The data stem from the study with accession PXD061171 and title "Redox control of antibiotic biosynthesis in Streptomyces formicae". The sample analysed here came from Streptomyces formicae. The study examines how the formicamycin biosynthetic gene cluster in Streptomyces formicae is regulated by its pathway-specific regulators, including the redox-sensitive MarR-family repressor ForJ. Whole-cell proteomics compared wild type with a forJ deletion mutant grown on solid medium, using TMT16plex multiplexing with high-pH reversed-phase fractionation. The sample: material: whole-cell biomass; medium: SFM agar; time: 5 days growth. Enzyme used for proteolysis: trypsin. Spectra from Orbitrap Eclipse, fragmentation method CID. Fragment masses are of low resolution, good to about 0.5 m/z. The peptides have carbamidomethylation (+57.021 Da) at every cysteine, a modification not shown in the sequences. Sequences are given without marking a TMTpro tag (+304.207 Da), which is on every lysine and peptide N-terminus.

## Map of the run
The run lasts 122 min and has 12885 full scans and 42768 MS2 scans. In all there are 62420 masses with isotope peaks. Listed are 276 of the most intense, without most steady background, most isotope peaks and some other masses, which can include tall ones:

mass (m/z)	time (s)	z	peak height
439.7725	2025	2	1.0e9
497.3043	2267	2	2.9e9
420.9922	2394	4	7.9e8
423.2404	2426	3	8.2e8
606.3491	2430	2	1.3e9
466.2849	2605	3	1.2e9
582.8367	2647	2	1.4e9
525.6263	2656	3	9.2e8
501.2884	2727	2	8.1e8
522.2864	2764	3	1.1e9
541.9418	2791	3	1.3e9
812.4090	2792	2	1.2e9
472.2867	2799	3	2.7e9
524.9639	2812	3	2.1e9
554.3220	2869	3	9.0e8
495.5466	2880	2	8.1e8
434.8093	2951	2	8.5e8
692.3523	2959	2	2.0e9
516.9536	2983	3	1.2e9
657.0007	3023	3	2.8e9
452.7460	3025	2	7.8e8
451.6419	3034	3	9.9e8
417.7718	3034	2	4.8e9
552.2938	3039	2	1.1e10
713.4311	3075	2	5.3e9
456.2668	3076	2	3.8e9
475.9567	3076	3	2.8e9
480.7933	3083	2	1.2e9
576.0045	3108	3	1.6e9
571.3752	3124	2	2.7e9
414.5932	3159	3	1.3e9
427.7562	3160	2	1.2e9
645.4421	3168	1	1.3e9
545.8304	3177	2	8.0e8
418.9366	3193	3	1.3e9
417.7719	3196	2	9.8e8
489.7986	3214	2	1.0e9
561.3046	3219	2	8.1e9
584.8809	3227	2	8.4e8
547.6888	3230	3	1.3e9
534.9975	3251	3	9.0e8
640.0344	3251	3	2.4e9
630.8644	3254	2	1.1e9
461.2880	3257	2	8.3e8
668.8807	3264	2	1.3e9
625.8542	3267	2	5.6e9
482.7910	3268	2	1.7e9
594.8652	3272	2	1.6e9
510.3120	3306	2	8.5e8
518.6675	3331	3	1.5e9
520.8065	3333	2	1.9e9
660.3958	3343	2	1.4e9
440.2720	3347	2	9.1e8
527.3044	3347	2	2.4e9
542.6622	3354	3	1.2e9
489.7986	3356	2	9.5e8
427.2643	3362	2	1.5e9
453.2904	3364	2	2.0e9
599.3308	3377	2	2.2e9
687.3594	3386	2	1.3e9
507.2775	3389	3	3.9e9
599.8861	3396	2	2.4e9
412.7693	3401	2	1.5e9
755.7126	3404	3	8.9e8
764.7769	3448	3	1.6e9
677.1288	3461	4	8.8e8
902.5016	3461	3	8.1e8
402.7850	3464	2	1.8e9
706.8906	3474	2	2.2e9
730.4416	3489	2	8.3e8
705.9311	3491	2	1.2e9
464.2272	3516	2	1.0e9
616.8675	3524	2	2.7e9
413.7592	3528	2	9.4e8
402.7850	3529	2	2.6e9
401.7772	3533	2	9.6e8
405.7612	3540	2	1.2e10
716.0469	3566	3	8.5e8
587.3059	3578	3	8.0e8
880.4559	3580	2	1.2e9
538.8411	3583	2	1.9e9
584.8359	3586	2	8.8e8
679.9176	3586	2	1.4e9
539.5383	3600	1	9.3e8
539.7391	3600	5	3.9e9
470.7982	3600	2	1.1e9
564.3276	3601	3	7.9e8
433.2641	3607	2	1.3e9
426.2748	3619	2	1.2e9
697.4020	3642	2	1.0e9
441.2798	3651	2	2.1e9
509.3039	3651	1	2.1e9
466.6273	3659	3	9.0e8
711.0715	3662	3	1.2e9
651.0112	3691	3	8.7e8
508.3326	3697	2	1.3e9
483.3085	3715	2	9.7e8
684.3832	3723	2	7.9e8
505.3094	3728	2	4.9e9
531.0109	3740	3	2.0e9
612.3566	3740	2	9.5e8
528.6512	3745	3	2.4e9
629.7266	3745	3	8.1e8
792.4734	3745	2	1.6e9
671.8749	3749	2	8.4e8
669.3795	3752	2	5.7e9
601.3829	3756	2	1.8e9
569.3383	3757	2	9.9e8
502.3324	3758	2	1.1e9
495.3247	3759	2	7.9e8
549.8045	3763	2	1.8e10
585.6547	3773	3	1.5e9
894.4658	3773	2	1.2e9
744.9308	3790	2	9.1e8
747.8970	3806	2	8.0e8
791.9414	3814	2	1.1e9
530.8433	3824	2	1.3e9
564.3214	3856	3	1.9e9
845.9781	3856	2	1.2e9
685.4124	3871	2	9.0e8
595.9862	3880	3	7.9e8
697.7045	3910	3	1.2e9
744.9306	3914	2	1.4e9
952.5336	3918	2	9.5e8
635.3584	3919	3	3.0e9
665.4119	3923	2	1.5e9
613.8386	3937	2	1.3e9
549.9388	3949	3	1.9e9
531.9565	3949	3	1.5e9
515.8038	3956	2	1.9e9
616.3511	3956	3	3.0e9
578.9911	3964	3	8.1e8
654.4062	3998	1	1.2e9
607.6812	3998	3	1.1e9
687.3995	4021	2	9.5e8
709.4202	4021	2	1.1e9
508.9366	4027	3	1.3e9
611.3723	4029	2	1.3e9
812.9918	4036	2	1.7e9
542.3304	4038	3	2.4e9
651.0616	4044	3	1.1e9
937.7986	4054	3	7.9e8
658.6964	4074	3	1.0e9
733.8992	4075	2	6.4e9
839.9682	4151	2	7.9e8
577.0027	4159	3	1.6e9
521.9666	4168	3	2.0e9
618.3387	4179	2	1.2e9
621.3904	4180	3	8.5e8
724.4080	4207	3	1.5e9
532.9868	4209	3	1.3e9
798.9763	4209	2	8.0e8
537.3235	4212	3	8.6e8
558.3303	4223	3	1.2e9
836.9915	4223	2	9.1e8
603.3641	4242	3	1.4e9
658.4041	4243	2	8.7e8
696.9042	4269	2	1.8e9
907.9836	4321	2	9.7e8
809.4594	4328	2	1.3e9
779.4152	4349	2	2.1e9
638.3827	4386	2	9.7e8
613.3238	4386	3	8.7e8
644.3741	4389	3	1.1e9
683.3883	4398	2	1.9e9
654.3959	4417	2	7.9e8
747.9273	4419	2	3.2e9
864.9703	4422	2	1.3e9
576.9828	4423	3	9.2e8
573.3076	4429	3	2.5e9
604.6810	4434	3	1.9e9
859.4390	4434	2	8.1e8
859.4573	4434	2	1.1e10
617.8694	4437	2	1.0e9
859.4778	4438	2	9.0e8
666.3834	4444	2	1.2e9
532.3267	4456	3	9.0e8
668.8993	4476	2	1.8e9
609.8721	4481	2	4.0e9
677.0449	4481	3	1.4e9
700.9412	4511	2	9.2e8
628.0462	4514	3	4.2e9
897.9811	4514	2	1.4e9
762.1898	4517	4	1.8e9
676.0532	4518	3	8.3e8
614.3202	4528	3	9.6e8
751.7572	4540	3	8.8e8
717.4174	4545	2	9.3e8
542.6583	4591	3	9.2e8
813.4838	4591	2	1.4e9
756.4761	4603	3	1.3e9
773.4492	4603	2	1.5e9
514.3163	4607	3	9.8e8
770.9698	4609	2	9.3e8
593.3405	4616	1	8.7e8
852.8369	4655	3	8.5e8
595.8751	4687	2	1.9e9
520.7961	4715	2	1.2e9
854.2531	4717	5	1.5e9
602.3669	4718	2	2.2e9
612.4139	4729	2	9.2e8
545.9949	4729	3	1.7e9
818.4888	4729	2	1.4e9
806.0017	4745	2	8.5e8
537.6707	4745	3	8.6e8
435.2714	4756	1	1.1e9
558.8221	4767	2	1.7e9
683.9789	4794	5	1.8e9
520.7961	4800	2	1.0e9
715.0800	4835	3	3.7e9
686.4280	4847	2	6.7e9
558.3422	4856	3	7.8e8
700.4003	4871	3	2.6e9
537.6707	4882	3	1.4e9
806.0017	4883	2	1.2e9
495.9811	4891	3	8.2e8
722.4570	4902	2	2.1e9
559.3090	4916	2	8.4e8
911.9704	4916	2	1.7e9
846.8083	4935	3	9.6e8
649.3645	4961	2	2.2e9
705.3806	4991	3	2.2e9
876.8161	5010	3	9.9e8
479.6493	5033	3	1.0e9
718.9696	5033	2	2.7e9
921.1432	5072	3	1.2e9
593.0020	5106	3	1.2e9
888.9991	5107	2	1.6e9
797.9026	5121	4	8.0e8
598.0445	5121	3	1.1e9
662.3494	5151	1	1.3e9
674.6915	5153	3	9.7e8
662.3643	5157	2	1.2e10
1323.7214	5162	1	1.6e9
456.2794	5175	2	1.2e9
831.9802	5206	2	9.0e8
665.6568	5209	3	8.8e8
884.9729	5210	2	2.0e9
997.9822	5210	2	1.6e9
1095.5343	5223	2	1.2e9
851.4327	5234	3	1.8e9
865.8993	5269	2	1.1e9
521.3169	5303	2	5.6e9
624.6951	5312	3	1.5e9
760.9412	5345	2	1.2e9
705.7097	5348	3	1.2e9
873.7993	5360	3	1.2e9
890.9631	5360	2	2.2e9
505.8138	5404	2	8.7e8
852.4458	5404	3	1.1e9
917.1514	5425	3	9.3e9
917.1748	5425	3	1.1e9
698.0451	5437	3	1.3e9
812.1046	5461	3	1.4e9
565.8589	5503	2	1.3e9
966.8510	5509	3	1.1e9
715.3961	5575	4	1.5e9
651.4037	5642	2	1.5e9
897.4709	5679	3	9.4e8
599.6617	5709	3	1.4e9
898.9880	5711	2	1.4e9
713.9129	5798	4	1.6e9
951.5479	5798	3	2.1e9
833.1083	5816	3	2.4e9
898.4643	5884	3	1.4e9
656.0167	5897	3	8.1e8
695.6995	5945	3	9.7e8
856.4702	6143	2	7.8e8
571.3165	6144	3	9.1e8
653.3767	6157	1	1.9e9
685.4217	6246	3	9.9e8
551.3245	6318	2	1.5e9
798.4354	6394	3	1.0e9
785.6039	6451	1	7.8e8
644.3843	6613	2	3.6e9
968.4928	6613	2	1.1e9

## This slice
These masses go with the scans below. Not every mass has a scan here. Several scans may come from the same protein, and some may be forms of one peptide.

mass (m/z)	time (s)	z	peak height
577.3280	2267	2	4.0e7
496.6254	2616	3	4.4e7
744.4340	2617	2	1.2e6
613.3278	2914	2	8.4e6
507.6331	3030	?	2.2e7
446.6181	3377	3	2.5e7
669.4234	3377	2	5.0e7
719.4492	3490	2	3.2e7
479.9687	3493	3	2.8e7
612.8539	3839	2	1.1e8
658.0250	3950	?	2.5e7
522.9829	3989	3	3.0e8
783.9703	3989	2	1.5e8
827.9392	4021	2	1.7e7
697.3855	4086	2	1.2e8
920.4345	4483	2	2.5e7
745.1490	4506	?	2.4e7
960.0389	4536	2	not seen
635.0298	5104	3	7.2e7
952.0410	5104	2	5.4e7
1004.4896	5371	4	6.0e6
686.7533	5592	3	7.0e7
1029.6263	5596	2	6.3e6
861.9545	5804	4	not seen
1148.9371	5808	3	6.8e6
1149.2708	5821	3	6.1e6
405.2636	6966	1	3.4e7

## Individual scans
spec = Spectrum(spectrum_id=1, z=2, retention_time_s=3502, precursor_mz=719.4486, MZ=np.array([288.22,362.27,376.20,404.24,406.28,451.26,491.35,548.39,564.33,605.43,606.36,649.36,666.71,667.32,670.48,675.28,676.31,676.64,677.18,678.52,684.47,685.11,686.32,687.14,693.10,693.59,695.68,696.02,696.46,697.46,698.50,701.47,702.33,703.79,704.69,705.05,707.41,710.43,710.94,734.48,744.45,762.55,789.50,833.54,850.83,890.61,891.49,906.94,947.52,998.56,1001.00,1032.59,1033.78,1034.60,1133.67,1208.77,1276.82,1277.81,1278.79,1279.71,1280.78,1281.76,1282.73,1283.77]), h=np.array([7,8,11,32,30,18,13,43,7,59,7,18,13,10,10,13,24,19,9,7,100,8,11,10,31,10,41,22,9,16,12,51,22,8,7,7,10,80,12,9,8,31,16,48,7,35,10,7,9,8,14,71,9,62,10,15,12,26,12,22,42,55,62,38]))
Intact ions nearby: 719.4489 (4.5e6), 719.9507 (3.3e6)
Fragment annotation:
451.26	y1
605.43	y3
789.50	y5
890.61	y6
947.52	y7
1034.60	y8
404.24	b1
491.35	b2
649.36	b4
762.55	b5
833.54	b6
744.45	b5-H2O
376.20	a1
734.48	a5
548.39	y2 or b3
710.43	p-H2O²⁺
606.36	y3 13C
891.49	y6 13C
Matches:
#1 VSGTLAGPK: 99%
Protein: D-3-phosphoglycerate dehydrogenase (KY5_5674, A0A291QGG2)

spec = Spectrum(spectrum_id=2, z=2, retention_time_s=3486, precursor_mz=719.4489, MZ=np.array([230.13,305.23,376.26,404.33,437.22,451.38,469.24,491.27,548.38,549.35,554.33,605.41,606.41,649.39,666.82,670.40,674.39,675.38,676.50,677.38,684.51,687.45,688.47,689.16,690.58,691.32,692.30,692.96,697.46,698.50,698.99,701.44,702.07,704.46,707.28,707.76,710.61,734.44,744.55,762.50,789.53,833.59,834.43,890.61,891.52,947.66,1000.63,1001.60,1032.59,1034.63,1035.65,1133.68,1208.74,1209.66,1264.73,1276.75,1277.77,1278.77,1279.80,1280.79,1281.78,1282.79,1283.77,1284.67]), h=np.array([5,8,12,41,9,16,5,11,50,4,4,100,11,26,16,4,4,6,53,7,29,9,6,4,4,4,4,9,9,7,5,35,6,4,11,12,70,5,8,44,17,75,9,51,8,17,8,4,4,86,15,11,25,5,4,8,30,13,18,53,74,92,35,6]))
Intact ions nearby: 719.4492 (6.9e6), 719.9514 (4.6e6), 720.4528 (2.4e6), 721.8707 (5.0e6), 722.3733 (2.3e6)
Same precursor as scan 1 and at about the same time. The peaks in common include that scan's b5, b6, y1, y3, y5, y6, y7 and y8.
Fragment annotation:
451.38	y1
605.41	y3
676.50	y4
789.53	y5
890.61	y6
947.66	y7
1034.63	y8
404.33	b1
491.27	b2
649.39	b4
762.50	b5
833.59	b6
744.55	b5-H2O
376.26	a1
734.44	a5
548.38	y2 or b3
710.61	p-H2O²⁺
606.41	y3 13C
677.38	y4 13C
834.43	b6 13C
891.52	y6 13C
1035.65	y8 13C
Matches:
#1 VSGTLAGPK: 99%
Protein: D-3-phosphoglycerate dehydrogenase (KY5_5674, A0A291QGG2)

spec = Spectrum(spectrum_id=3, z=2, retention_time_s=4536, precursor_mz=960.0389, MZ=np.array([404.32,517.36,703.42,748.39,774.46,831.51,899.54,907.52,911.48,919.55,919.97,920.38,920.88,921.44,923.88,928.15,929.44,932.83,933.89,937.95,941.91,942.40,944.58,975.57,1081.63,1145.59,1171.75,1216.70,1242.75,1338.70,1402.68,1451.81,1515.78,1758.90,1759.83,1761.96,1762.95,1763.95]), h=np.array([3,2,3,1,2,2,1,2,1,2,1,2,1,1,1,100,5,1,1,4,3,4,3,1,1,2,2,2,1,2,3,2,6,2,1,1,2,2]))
Fragment annotation:
748.39	y7
1145.59	y11
1216.70	y12
1402.68	y14
1515.78	y15
404.32	b1
517.36	b2
703.42	b4
774.46	b5
831.51	b6
944.58	b7
1242.75	b10
Matches:
#1 VLGEAGINIAGM[+15.9949]QVAR: 90%
Protein: D-3-phosphoglycerate dehydrogenase (KY5_5674, A0A291QGG2)

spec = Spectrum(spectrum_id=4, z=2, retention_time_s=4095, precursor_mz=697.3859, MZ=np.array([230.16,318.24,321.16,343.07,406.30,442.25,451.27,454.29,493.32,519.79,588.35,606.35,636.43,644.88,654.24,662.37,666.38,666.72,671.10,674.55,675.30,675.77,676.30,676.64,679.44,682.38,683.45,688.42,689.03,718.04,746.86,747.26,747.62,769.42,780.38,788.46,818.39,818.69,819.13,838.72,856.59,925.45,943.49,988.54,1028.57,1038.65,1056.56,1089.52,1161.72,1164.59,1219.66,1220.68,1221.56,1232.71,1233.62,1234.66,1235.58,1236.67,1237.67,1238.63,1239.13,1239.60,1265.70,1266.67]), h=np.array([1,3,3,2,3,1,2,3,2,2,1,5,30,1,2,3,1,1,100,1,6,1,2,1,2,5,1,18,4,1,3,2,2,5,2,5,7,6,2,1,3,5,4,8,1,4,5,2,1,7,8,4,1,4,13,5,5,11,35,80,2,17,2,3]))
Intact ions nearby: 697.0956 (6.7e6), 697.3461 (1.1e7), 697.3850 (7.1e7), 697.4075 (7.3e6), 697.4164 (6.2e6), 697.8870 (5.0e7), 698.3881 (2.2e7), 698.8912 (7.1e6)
Fragment annotation:
451.27	y3
788.46	y6
988.54	y8
406.30	b1
493.32	b2
606.35	b3
769.42	b4
856.59	b5
943.49	b6
1056.56	b7
1219.66	b8
321.16	y2-NH3
925.45	b6-H2O
1038.65	b7-H2O
688.42	p-H2O²⁺
1220.68	b8 13C
Matches:
#1 TSLYSSLYR: 90%
Protein: Alpha-1,2-mannosidase (KY5_6162c, A0A291QH95)

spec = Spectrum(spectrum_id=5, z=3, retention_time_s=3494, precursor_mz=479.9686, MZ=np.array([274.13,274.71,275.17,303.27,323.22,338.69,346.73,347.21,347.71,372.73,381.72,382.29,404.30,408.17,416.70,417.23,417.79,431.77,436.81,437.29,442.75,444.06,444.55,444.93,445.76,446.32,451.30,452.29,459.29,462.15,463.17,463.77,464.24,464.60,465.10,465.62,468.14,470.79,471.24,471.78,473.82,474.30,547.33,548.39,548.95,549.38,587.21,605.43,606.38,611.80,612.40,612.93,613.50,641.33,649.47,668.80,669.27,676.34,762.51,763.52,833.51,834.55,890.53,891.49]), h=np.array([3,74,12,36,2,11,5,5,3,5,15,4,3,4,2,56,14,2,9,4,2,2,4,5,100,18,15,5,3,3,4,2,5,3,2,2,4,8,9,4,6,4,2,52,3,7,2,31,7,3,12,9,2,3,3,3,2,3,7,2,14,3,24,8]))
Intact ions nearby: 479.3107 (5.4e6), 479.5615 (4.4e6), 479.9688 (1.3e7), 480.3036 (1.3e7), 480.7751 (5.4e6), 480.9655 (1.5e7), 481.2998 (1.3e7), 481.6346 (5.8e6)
The same neutral mass as scan 2, in a different charge state and at about the same time. Shared peaks include that scan's b1, b4, b5, b6, y1 and y3.
Fragment annotation:
451.30	y1
605.43	y3
303.27	y3²⁺
338.69	y4²⁺
404.30	b1
649.47	b4
762.51	b5
381.72	b5²⁺
833.51	b6
417.23	b6²⁺
274.71	y2²⁺ or b3²⁺
436.81	b7-H2O²⁺ or y6-H2O²⁺
445.76	y6²⁺ or b7²⁺
548.39	y2 or b3
890.53	y6 or b7
452.29	y1 13C
606.38	y3 13C
763.52	b5 13C
834.55	b6 13C
Matches:
#1 VSGTLAGPK: 99%
Protein: D-3-phosphoglycerate dehydrogenase (KY5_5674, A0A291QGG2)

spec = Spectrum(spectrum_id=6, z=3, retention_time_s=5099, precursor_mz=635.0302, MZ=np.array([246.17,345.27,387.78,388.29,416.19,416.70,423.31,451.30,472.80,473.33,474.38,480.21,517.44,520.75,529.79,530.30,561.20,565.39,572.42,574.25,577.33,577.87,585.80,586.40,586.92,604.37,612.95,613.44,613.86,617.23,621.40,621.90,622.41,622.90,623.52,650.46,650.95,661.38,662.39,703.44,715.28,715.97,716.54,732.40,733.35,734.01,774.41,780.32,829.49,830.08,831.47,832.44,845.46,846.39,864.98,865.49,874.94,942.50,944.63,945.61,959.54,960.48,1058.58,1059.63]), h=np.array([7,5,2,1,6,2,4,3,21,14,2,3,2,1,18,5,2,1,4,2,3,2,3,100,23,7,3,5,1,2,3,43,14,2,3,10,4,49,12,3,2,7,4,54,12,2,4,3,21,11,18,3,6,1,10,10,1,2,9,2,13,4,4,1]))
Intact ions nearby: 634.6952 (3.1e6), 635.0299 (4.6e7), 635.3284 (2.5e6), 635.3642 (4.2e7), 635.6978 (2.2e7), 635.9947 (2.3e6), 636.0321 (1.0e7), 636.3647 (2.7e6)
Against scan 3, the neutral mass is about 15.99 Da lighter. The peaks in common include scan 3's b2, b4, b5, b6 and b7. Shifted by that mass: that scan's y7 to 732.40.
Fragment annotation:
246.17	y2
345.27	y3
473.33	y4
604.37	y5
661.38	y6
732.40	y7
845.46	y8
423.31	y8²⁺
959.54	y9
480.21	y9²⁺
517.44	b2
703.44	b4
774.41	b5
831.47	b6
944.63	b7
472.80	b7²⁺
1058.58	b8
529.79	b8²⁺
586.40	b9²⁺
621.90	b10²⁺
650.46	b11²⁺
715.97	b12²⁺
829.49	b14²⁺
864.98	b15²⁺
942.50	y9-NH3
577.33	b9-H2O²⁺
612.95	b10-H2O²⁺
474.38	y4 13C
662.39	y6 13C
733.35	y7 13C
832.44	b6 13C
846.39	y8 13C
945.61	b7 13C
960.48	y9 13C
1059.63	b8 13C
Matches:
#1 VLGEAGINIAGMQVAR: 99%
Protein: D-3-phosphoglycerate dehydrogenase (KY5_5674, A0A291QGG2)

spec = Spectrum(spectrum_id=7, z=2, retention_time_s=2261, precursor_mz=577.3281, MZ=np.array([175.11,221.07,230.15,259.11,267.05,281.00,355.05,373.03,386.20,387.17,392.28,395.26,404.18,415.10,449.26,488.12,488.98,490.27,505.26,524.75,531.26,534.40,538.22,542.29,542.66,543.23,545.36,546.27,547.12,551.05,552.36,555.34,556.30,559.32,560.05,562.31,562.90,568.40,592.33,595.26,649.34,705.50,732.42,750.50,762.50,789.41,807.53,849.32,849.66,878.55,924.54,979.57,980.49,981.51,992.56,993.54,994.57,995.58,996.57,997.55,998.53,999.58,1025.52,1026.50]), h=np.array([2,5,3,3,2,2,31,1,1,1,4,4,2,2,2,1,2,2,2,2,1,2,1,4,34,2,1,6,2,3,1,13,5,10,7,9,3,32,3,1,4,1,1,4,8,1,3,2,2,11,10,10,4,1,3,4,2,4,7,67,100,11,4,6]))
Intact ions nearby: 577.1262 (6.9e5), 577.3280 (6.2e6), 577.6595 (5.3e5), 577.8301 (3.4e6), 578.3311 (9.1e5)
Fragment annotation:
175.11	y1
404.18	y4
592.33	y6
762.50	y8
392.28	b1
562.31	b3
649.34	b4
750.50	b5
807.53	b6
878.55	b7
979.57	b8
259.11	y2-NH3
568.40	p-H2O²⁺
980.49	b8 13C
Matches:
#1 SGLSTGATR: 99%
Protein: Alpha-1,2-mannosidase (KY5_6162c, A0A291QH95)

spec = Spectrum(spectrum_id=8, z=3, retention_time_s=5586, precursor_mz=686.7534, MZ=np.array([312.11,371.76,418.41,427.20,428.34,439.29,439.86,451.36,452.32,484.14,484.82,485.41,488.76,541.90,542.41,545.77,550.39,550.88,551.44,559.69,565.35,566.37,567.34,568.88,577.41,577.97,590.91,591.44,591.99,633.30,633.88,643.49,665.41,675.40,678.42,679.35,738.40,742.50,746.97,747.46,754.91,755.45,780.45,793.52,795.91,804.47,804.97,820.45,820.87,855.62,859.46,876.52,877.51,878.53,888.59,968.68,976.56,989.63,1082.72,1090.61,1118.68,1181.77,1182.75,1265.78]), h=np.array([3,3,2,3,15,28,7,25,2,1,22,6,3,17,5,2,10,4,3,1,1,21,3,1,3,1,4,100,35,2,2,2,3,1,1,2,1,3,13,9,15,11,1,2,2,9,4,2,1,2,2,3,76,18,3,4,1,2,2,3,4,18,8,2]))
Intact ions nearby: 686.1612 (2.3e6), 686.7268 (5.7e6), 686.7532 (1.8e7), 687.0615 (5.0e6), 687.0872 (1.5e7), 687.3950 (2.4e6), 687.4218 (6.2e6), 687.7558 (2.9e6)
Fragment annotation:
451.36	y1
566.37	y2
665.41	y3
877.51	y5
439.29	y5²⁺
976.56	y6
488.76	y6²⁺
1090.61	y7
545.77	y7²⁺
418.41	b1
742.50	b4
855.62	b5
428.34	b5²⁺
968.68	b6
484.82	b6²⁺
1082.72	b7
541.90	b7²⁺
1181.77	b8
591.44	b8²⁺
746.97	b11²⁺
804.47	b12²⁺
452.32	y1 13C
567.34	y2 13C
878.53	y5 13C
1182.75	b8 13C
Matches:
#1 LPQVLINVPDVDK: 99%
Protein: Phosphoglucosamine mutase (glmM, A0A291QEC1)

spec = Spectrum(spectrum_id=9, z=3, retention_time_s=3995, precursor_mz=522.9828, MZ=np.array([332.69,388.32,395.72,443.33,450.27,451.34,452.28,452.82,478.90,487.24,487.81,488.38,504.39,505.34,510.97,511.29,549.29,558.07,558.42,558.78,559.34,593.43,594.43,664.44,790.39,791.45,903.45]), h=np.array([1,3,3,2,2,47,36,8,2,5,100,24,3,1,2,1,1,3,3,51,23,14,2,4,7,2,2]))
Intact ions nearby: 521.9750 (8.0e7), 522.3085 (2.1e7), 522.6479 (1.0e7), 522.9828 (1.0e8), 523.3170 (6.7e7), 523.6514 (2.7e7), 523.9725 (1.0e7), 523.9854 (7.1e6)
Fragment annotation:
451.34	y1
593.43	y3
664.44	y4
790.39	b5
395.72	b5²⁺
903.45	b6
487.81	b7²⁺
558.78	b9²⁺
504.39	y2-H2O
505.34	y2-H2O 13C
594.43	y3 13C
791.45	b5 13C
Matches:
#1 VDAEAIAAAK: 90%
Protein: D-3-phosphoglycerate dehydrogenase (KY5_5674, A0A291QGG2)

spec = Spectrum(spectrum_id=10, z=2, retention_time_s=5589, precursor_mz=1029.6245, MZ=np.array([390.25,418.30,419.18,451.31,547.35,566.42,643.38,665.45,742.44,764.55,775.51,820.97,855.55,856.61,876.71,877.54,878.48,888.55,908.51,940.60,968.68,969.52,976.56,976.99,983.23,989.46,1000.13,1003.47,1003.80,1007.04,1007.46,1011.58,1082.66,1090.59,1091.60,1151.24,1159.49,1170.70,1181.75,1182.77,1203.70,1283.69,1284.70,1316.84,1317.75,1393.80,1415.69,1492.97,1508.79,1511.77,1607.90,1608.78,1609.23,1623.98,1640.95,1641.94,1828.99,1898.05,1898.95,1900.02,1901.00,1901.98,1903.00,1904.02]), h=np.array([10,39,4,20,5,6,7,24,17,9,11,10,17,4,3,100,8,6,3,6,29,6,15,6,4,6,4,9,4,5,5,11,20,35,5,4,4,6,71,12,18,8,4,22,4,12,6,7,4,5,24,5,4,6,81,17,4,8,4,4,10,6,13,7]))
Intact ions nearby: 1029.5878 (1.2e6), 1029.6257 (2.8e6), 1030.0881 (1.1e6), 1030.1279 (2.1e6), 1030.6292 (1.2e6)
Same neutral mass as scan 8, in a different charge state and at about the same time. Shared peaks include that scan's b7, b8, y1, y2, y3, y5, y6 and y7.
Fragment annotation:
451.31	y1
566.42	y2
665.45	y3
877.54	y5
976.56	y6
1090.59	y7
1203.70	y8
1316.84	y9
1415.69	y10
1640.95	y12
820.97	y12²⁺
418.30	b1
643.38	b3
742.44	b4
855.55	b5
968.68	b6
1082.66	b7
1181.75	b8
1393.80	b10
1492.97	b11
1607.90	b12
1623.98	y12-NH3
390.25	a1
940.60	a6
419.18	b1 13C
856.61	b5 13C
878.48	y5 13C
969.52	b6 13C
1091.60	y7 13C
1182.77	b8 13C
1317.75	y9 13C
1608.78	b12 13C
1641.94	y12 13C
Matches:
#1 LPQVLINVPDVDK: 99%
Protein: Phosphoglucosamine mutase (glmM, A0A291QEC1)

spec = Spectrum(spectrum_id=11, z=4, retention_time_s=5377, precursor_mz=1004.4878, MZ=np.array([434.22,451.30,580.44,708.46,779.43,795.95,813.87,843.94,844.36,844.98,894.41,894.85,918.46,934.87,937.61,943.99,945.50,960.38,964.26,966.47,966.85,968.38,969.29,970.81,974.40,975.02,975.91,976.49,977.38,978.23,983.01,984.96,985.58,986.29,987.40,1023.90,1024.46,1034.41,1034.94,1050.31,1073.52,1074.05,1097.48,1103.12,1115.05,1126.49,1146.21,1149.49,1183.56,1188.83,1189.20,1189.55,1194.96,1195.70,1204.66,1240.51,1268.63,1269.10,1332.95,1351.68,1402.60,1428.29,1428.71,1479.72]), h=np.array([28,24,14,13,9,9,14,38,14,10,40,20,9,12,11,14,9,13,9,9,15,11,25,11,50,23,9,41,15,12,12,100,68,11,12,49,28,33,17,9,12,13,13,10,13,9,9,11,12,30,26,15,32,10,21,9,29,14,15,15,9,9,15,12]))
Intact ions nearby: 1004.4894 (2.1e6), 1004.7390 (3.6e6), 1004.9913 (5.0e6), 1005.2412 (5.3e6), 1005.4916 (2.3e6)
Fragment annotation:
451.30	y1
580.44	y2
708.46	y3
779.43	y4
843.94	y13²⁺
894.41	y14²⁺
974.40	y15²⁺
1023.90	y16²⁺
1268.63	y20²⁺
1332.95	y21²⁺
434.22	b1
1204.66	b8
1351.68	b9
1479.72	b10
984.96	b14²⁺
1034.41	b15²⁺
1402.60	b22²⁺
976.49	b6-H2O
1073.52	b7-H2O or y17²⁺
1194.96	y19²⁺ or y29³⁺
977.38	b6-H2O 13C
Matches:
#1 EPCTDSPLFQFDQVVCTPHLGASTDEAQEK: 99%
Protein: D-3-phosphoglycerate dehydrogenase (KY5_5674, A0A291QGG2)

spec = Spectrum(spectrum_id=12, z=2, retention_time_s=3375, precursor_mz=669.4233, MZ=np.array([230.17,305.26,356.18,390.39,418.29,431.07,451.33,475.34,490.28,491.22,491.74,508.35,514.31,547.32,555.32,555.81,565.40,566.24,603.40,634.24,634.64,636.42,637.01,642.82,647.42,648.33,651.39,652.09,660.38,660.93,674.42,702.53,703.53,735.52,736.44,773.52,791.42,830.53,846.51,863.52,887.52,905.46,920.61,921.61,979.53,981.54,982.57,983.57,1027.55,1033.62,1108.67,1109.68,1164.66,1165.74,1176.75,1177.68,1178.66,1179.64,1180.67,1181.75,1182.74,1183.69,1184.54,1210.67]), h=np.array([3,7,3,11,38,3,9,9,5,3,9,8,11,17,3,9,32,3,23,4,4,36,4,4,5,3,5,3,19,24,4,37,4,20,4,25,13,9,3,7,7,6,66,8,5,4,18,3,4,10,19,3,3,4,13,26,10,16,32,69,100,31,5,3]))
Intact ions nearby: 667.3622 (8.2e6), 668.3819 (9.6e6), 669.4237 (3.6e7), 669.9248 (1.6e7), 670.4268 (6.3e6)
Fragment annotation:
451.33	y1
508.35	y2
565.40	y3
636.42	y4
735.52	y5
863.52	y6
920.61	y7
418.29	b1
475.34	b2
603.40	b3
702.53	b4
773.52	b5
830.53	b6
887.52	b7
490.28	y2-H2O
547.32	y3-H2O
846.51	y6-NH3
390.39	a1
660.38	p-H2O²⁺
566.24	y3 13C
703.53	b4 13C
736.44	y5 13C
921.61	y7 13C
Matches:
#1 IGQVAGGK: 99%
Protein: Alpha-1,2-mannosidase (KY5_6162c, A0A291QH95)

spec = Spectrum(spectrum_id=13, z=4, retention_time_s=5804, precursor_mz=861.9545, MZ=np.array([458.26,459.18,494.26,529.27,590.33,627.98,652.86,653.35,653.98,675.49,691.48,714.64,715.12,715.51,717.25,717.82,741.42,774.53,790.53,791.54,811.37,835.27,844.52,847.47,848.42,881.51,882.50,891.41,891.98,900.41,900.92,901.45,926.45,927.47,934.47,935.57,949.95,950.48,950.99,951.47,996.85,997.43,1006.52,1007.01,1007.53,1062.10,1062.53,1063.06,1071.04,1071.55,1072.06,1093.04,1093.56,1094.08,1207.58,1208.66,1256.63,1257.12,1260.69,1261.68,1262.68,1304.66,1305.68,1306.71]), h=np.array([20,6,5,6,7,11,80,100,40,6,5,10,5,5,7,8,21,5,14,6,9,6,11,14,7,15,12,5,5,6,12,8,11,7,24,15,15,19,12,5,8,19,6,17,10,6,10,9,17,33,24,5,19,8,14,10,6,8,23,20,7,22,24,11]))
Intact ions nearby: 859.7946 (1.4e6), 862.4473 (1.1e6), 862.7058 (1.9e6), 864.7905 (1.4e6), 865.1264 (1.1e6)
Fragment annotation:
458.26	y4
529.27	y5
811.37	y8
926.45	y9
997.43	y10
1207.58	y12
1304.66	y13
652.86	y13²⁺
717.25	y14²⁺
1093.04	y21²⁺
1256.63	y24²⁺
590.33	b2
691.48	b3
790.53	b4
847.47	b5
934.47	b6
1260.69	b9
950.48	b15²⁺
1007.01	b16²⁺
1071.55	b17²⁺
1062.10	b17-H2O²⁺
459.18	y4 13C
791.54	b4 13C
848.42	b5 13C
927.47	y9 13C
935.57	b6 13C
1208.66	y12 13C
1261.68	b9 13C
Matches:
#1 WVTVGSPTQPDVDIVLEPPLADPNAAPADR: 99%
Protein: Putative lyase (KY5_0720c, A0A291Q2K5)

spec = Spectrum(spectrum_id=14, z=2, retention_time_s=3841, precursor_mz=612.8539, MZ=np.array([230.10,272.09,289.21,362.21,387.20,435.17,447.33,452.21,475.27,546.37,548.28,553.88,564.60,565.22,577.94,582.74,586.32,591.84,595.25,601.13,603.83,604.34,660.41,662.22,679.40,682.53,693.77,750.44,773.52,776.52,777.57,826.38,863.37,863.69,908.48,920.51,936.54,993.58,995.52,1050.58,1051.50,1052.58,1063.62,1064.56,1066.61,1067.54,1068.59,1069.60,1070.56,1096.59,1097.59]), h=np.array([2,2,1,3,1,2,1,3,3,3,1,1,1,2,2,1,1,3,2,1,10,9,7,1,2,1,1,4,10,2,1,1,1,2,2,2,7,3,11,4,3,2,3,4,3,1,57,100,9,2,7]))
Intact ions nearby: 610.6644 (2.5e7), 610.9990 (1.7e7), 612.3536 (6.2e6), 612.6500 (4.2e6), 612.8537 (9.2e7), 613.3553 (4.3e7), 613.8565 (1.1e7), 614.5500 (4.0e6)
Fragment annotation:
289.21	y3
452.21	y4
679.40	y6
750.44	y7
362.21	b1
475.27	b2
546.37	b3
660.41	b4
773.52	b5
936.54	b6
993.58	b7
1050.58	b8
603.83	p-H2O²⁺
1051.50	b8 13C
Matches:
#1 GLANLYGGR: 99%
Protein: Alpha-1,2-mannosidase (KY5_6162c, A0A291QH95)

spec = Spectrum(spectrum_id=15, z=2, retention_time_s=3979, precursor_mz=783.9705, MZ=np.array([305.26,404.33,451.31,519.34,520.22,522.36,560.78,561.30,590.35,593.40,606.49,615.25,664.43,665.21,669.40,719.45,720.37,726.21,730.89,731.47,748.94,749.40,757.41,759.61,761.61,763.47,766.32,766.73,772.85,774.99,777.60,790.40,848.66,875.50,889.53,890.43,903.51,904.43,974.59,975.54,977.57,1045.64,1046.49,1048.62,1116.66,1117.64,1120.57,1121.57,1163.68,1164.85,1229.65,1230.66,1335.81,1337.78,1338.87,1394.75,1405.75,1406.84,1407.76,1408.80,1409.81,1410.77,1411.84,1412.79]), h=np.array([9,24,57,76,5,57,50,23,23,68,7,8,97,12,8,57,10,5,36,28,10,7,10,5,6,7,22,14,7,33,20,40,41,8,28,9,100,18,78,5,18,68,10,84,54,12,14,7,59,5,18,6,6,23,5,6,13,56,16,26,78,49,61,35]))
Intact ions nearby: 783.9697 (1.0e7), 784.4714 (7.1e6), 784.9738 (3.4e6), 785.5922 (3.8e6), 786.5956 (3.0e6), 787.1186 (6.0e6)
The same neutral mass as scan 9, in a different charge state and at about the same time. Recurring here: scan 9's b5, b6, y1, y3 and y4.
Fragment annotation:
451.31	y1
522.36	y2
593.40	y3
664.43	y4
777.60	y5
848.66	y6
977.57	y7
1048.62	y8
1163.68	y9
404.33	b1
519.34	b2
590.35	b3
719.45	b4
790.40	b5
903.51	b6
974.59	b7
1045.64	b8
1116.66	b9
759.61	y5-H2O
875.50	a6
774.99	p-H2O²⁺
520.22	b2 13C
720.37	b4 13C
904.43	b6 13C
975.54	b7 13C
1046.49	b8 13C
1117.64	b9 13C
1164.85	y9 13C
Matches:
#1 VDAEAIAAAK: 99%
Protein: D-3-phosphoglycerate dehydrogenase (KY5_5674, A0A291QGG2)

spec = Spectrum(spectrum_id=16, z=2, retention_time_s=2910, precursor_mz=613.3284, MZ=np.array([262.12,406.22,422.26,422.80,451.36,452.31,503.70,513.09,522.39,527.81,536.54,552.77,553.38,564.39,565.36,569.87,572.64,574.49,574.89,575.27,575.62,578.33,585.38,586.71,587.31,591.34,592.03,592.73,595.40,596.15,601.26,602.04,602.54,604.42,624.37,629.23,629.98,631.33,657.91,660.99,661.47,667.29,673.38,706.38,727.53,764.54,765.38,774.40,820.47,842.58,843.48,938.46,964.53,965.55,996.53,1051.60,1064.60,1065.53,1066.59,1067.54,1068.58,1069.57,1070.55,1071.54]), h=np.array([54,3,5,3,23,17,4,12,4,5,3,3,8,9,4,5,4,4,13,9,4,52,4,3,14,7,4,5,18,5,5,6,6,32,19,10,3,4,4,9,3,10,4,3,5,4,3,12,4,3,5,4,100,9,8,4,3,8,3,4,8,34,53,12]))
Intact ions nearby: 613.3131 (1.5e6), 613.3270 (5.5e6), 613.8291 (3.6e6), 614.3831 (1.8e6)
Fragment annotation:
262.12	y2
673.38	y6
774.40	y7
452.31	b1
553.38	b2
624.37	b3
964.53	b6
1051.60	b7
585.38	y5-NH3
604.42	p-H2O²⁺
965.55	b6 13C
Matches:
#1 FTAPQDSR: 95%
Protein: Alpha-1,2-mannosidase (KY5_6162c, A0A291QH95)

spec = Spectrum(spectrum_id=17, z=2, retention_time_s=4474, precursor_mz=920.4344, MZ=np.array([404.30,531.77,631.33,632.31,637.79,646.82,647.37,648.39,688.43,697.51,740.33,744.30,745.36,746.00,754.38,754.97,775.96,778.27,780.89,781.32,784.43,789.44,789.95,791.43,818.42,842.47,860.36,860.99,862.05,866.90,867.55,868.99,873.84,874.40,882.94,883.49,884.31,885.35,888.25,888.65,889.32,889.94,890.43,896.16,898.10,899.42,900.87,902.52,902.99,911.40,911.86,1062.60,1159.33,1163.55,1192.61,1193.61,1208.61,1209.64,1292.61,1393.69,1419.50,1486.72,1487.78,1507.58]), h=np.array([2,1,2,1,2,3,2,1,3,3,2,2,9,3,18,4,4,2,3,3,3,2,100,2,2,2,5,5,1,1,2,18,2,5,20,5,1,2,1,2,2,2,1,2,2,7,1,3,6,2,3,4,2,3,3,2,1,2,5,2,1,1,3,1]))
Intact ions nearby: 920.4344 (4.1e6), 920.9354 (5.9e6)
Fragment annotation:
784.43	b4
899.42	b5
1062.60	b6
1163.55	b7
1292.61	b8
1393.69	b9
754.38	b10²⁺
789.95	b11²⁺
882.94	b12²⁺
745.36	b10-H2O²⁺
Matches:
#1 VWGHDYTETNAWG: 99%
Protein: Alpha-1,2-mannosidase (KY5_6162c, A0A291QH95)

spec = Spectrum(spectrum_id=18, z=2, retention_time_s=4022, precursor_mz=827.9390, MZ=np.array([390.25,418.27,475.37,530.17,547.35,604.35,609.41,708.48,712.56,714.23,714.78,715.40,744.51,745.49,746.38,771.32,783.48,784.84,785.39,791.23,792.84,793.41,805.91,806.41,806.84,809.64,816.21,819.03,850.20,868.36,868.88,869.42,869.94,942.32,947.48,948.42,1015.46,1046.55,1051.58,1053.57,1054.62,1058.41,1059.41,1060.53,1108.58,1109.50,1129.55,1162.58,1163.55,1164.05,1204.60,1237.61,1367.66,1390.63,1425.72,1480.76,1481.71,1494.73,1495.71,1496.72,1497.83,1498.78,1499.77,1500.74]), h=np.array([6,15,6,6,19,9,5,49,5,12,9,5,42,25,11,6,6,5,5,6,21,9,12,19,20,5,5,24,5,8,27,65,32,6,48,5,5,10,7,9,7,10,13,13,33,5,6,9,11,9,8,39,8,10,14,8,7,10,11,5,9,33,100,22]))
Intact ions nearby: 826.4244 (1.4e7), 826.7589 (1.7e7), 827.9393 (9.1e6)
Fragment annotation:
609.41	y5
708.48	y6
1051.58	y11
1108.58	y12
1237.61	y13
418.27	b1
547.35	b2
604.35	b3
947.48	b8
1046.55	b9
1204.60	b11
1367.66	b12
1480.76	b13
806.41	y7-NH3
1129.55	b10-H2O
390.25	a1
819.03	p-H2O²⁺
948.42	b8 13C
1109.50	y12 13C
1481.71	b13 13C
Matches:
#1 LEGGGGGDVTGYLR: 99%
Protein: Alpha-1,2-mannosidase (KY5_6162c, A0A291QH95)

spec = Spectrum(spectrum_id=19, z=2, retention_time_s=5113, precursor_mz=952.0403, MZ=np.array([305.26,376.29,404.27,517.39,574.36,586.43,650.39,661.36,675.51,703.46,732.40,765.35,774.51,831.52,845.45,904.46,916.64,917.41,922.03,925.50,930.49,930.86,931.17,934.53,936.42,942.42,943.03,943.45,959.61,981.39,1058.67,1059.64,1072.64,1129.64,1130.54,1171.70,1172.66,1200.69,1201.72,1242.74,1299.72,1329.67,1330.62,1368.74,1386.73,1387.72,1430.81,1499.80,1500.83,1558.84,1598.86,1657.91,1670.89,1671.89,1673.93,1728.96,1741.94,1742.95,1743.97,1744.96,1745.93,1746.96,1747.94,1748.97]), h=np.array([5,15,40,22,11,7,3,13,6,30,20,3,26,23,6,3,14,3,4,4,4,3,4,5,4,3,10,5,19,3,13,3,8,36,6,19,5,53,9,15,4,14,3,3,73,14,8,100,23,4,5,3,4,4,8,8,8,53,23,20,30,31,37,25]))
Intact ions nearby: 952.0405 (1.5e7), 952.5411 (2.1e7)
Same neutral mass as scan 6, in a different charge state and at about the same time. Shared peaks include scan 6's b4, b5, b6, b8, y6, y7, y8 and y9.
Fragment annotation:
661.36	y6
732.40	y7
845.45	y8
959.61	y9
1072.64	y10
1129.64	y11
1200.69	y12
1329.67	y13
1386.73	y14
1499.80	y15
404.27	b1
517.39	b2
574.36	b3
703.46	b4
774.51	b5
831.52	b6
1058.67	b8
1171.70	b9
1242.74	b10
1299.72	b11
1430.81	b12
1558.84	b13
1657.91	b14
1728.96	b15
942.42	y9-NH3
1368.74	y14-H2O
376.29	a1
675.51	a4
916.64	a7
943.03	p-H2O²⁺
1059.64	b8 13C
1130.54	y11 13C
1172.66	b9 13C
1201.72	y12 13C
1330.62	y13 13C
1387.72	y14 13C
1500.83	y15 13C
Matches:
#1 VLGEAGINIAGMQVAR: 99%
Protein: D-3-phosphoglycerate dehydrogenase (KY5_5674, A0A291QGG2)

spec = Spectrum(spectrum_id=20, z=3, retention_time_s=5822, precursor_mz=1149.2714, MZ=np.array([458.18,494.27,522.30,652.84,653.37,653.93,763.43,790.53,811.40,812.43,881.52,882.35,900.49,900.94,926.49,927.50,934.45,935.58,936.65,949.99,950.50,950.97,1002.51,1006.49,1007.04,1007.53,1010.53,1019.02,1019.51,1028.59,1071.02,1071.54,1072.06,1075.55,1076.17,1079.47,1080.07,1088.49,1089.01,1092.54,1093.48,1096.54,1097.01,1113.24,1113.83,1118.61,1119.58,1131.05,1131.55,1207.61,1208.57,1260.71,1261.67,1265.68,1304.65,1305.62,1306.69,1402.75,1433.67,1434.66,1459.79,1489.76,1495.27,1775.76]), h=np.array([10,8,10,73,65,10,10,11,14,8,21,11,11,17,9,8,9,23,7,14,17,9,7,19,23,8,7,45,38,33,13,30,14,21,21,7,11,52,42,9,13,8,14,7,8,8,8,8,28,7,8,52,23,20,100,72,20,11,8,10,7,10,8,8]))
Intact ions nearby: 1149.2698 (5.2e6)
Fragment annotation:
458.18	y4
811.40	y8
926.49	y9
1304.65	y13
652.84	y13²⁺
1433.67	y14
790.53	b4
934.45	b6
1260.71	b9
900.49	b14²⁺
950.50	b15²⁺
1007.04	b16²⁺
1071.54	b17²⁺
1119.58	b18²⁺
1092.54	y11-H2O
1093.48	y11-NH3 or y21²⁺
812.43	y8 13C
1261.67	b9 13C
1305.62	y13 13C
Matches:
#1 WVTVGSPTQPDVDIVLEPPLADPNAAPADR picked at isotope +1: 90%
Protein: Putative lyase (KY5_0720c, A0A291Q2K5)

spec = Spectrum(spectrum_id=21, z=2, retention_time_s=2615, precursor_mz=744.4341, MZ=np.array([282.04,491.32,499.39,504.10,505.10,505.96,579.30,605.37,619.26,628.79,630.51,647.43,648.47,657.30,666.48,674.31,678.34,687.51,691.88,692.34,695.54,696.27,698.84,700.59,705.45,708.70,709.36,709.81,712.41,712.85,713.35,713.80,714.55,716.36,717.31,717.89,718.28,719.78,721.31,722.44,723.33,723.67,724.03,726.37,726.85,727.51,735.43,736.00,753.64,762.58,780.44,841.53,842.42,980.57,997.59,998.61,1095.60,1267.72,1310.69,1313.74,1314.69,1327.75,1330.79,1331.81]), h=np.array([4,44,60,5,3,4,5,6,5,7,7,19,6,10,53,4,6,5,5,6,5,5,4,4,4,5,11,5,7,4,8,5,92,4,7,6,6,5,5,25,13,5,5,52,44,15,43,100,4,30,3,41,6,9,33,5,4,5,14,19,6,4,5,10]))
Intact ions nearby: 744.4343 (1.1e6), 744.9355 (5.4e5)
Fragment annotation:
687.51	y7
841.53	y9
997.59	y10
499.39	y10²⁺
491.32	b2
647.43	b3
1313.74	b11
657.30	b11²⁺
980.57	y10-NH3
1095.60	y11-NH3
630.51	b3-NH3
726.37	b4-H2O
735.43	p-H2O²⁺
648.47	b3 13C
842.42	y9 13C
998.61	y10 13C
1314.69	b11 13C
Matches:
#1 ADRPGVVGTVGR: 99%
Protein: D-3-phosphoglycerate dehydrogenase (KY5_5674, A0A291QGG2)

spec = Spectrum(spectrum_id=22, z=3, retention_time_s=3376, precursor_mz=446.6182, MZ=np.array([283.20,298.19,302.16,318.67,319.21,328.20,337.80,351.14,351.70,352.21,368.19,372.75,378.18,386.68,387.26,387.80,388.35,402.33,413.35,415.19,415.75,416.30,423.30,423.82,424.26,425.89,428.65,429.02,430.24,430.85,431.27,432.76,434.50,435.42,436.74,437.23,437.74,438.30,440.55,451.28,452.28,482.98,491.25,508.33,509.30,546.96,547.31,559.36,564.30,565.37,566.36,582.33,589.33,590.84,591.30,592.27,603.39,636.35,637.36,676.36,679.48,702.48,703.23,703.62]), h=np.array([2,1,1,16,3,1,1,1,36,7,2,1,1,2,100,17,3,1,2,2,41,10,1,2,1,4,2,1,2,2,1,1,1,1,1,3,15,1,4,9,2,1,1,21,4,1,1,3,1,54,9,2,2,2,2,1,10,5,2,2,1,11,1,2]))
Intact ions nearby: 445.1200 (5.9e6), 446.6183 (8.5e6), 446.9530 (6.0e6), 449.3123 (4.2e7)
Same neutral mass as scan 12, in a different charge state and at about the same time. Shared peaks include that scan's b3, b4, y1, y2, y3 and y4.
Fragment annotation:
451.28	y1
508.33	y2
565.37	y3
283.20	y3²⁺
636.35	y4
318.67	y4²⁺
603.39	b3
702.48	b4
351.70	b4²⁺
387.26	b5²⁺
415.75	b6²⁺
452.28	y1 13C
509.30	y2 13C
566.36	y3 13C
637.36	y4 13C
Matches:
#1 IGQVAGGK: 99%
Protein: Alpha-1,2-mannosidase (KY5_6162c, A0A291QH95)

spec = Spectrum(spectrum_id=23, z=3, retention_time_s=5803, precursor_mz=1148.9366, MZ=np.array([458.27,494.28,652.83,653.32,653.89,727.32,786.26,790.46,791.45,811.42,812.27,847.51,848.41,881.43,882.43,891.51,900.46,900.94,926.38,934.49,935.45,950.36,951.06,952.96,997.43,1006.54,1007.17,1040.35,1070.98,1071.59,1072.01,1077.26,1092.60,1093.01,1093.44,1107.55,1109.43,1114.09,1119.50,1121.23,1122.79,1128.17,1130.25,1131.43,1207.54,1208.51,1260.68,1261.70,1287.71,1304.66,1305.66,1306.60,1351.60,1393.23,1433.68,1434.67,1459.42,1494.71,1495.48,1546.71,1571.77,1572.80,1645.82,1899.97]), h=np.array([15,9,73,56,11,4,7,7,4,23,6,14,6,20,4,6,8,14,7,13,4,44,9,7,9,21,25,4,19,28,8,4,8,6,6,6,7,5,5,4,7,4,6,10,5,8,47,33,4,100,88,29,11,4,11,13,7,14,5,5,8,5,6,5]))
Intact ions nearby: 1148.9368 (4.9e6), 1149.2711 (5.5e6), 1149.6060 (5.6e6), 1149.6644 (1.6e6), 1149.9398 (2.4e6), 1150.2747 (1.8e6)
Same neutral mass as scan 13, at another charge and at about the same time. Shared peaks include that scan's b16²⁺, y4, y8, y9, y10, y13, y13²⁺ and y21²⁺.
Fragment annotation:
458.27	y4
811.42	y8
926.38	y9
997.43	y10
1304.66	y13
652.83	y13²⁺
1433.68	y14
1546.71	y15
1645.82	y16
1093.01	y21²⁺
790.46	b4
847.51	b5
934.49	b6
1260.68	b9
1571.77	b12
900.94	b14²⁺
950.36	b15²⁺
1006.54	b16²⁺
1070.98	b17²⁺
1494.71	b26²⁺
1092.60	y11-H2O
1287.71	y13-NH3
791.45	b4 13C
812.27	y8 13C
848.41	b5 13C
935.45	b6 13C
1261.70	b9 13C
1305.66	y13 13C
1572.80	b12 13C
Matches:
#1 WVTVGSPTQPDVDIVLEPPLADPNAAPADR: 90%
Protein: Putative lyase (KY5_0720c, A0A291Q2K5)

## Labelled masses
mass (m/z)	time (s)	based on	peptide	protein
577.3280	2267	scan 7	SGLSTGATR	Alpha-1,2-mannosidase (A0A291QH95)
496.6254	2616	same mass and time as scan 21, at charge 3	ADRPGVVGTVGR	D-3-phosphoglycerate dehydrogenase (A0A291QGG2)
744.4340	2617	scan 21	ADRPGVVGTVGR	D-3-phosphoglycerate dehydrogenase (A0A291QGG2)
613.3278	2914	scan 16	FTAPQDSR	Alpha-1,2-mannosidase (A0A291QH95)
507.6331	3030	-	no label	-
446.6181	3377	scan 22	IGQVAGGK	Alpha-1,2-mannosidase (A0A291QH95)
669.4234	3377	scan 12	IGQVAGGK	Alpha-1,2-mannosidase (A0A291QH95)
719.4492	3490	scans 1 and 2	VSGTLAGPK	D-3-phosphoglycerate dehydrogenase (A0A291QGG2)
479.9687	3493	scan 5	VSGTLAGPK	D-3-phosphoglycerate dehydrogenase (A0A291QGG2)
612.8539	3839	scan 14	GLANLYGGR	Alpha-1,2-mannosidase (A0A291QH95)
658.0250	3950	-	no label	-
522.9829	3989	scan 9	VDAEAIAAAK	D-3-phosphoglycerate dehydrogenase (A0A291QGG2)
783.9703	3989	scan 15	VDAEAIAAAK	D-3-phosphoglycerate dehydrogenase (A0A291QGG2)
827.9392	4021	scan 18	LEGGGGGDVTGYLR	Alpha-1,2-mannosidase (A0A291QH95)
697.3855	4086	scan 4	TSLYSSLYR	Alpha-1,2-mannosidase (A0A291QH95)
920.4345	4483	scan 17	VWGHDYTETNAWG	Alpha-1,2-mannosidase (A0A291QH95)
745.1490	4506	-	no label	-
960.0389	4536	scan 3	VLGEAGINIAGM[+15.9949]QVAR	D-3-phosphoglycerate dehydrogenase (A0A291QGG2)
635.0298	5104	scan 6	VLGEAGINIAGMQVAR	D-3-phosphoglycerate dehydrogenase (A0A291QGG2)
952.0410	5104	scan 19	VLGEAGINIAGMQVAR	D-3-phosphoglycerate dehydrogenase (A0A291QGG2)
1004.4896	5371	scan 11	EPCTDSPLFQFDQVVCTPHLGASTDEAQEK	D-3-phosphoglycerate dehydrogenase (A0A291QGG2)
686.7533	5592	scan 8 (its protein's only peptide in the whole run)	LPQVLINVPDVDK	glmM (rests on one peptide)
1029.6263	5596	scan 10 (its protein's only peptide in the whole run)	LPQVLINVPDVDK	glmM (rests on one peptide)
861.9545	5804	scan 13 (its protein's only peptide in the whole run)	WVTVGSPTQPDVDIVLEPPLADPNAAPADR	Putative lyase (A0A291Q2K5) (rests on one peptide)
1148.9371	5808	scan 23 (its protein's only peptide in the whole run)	WVTVGSPTQPDVDIVLEPPLADPNAAPADR	Putative lyase (A0A291Q2K5) (rests on one peptide)
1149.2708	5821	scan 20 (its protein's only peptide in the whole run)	WVTVGSPTQPDVDIVLEPPLADPNAAPADR picked at isotope +1	Putative lyase (A0A291Q2K5) (rests on one peptide)
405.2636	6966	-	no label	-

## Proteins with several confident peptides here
- Scans 1, 2, 3, 5, 6, 9, 11, 15, 19 and 21: 5 peptides of D-3-phosphoglycerate dehydrogenase (KY5_5674, A0A291QGG2). These scans cover residues 60-69, 266-295, 431-439 and 466-493 of its 534 residues.
- Scans 4, 7, 12, 14, 16, 17, 18 and 22: 7 peptides of Alpha-1,2-mannosidase (KY5_6162c, A0A291QH95). These scans cover residues 343-350, 563-571, 588-601, 667-675, 922-934 and 937-953 of its 1274 residues.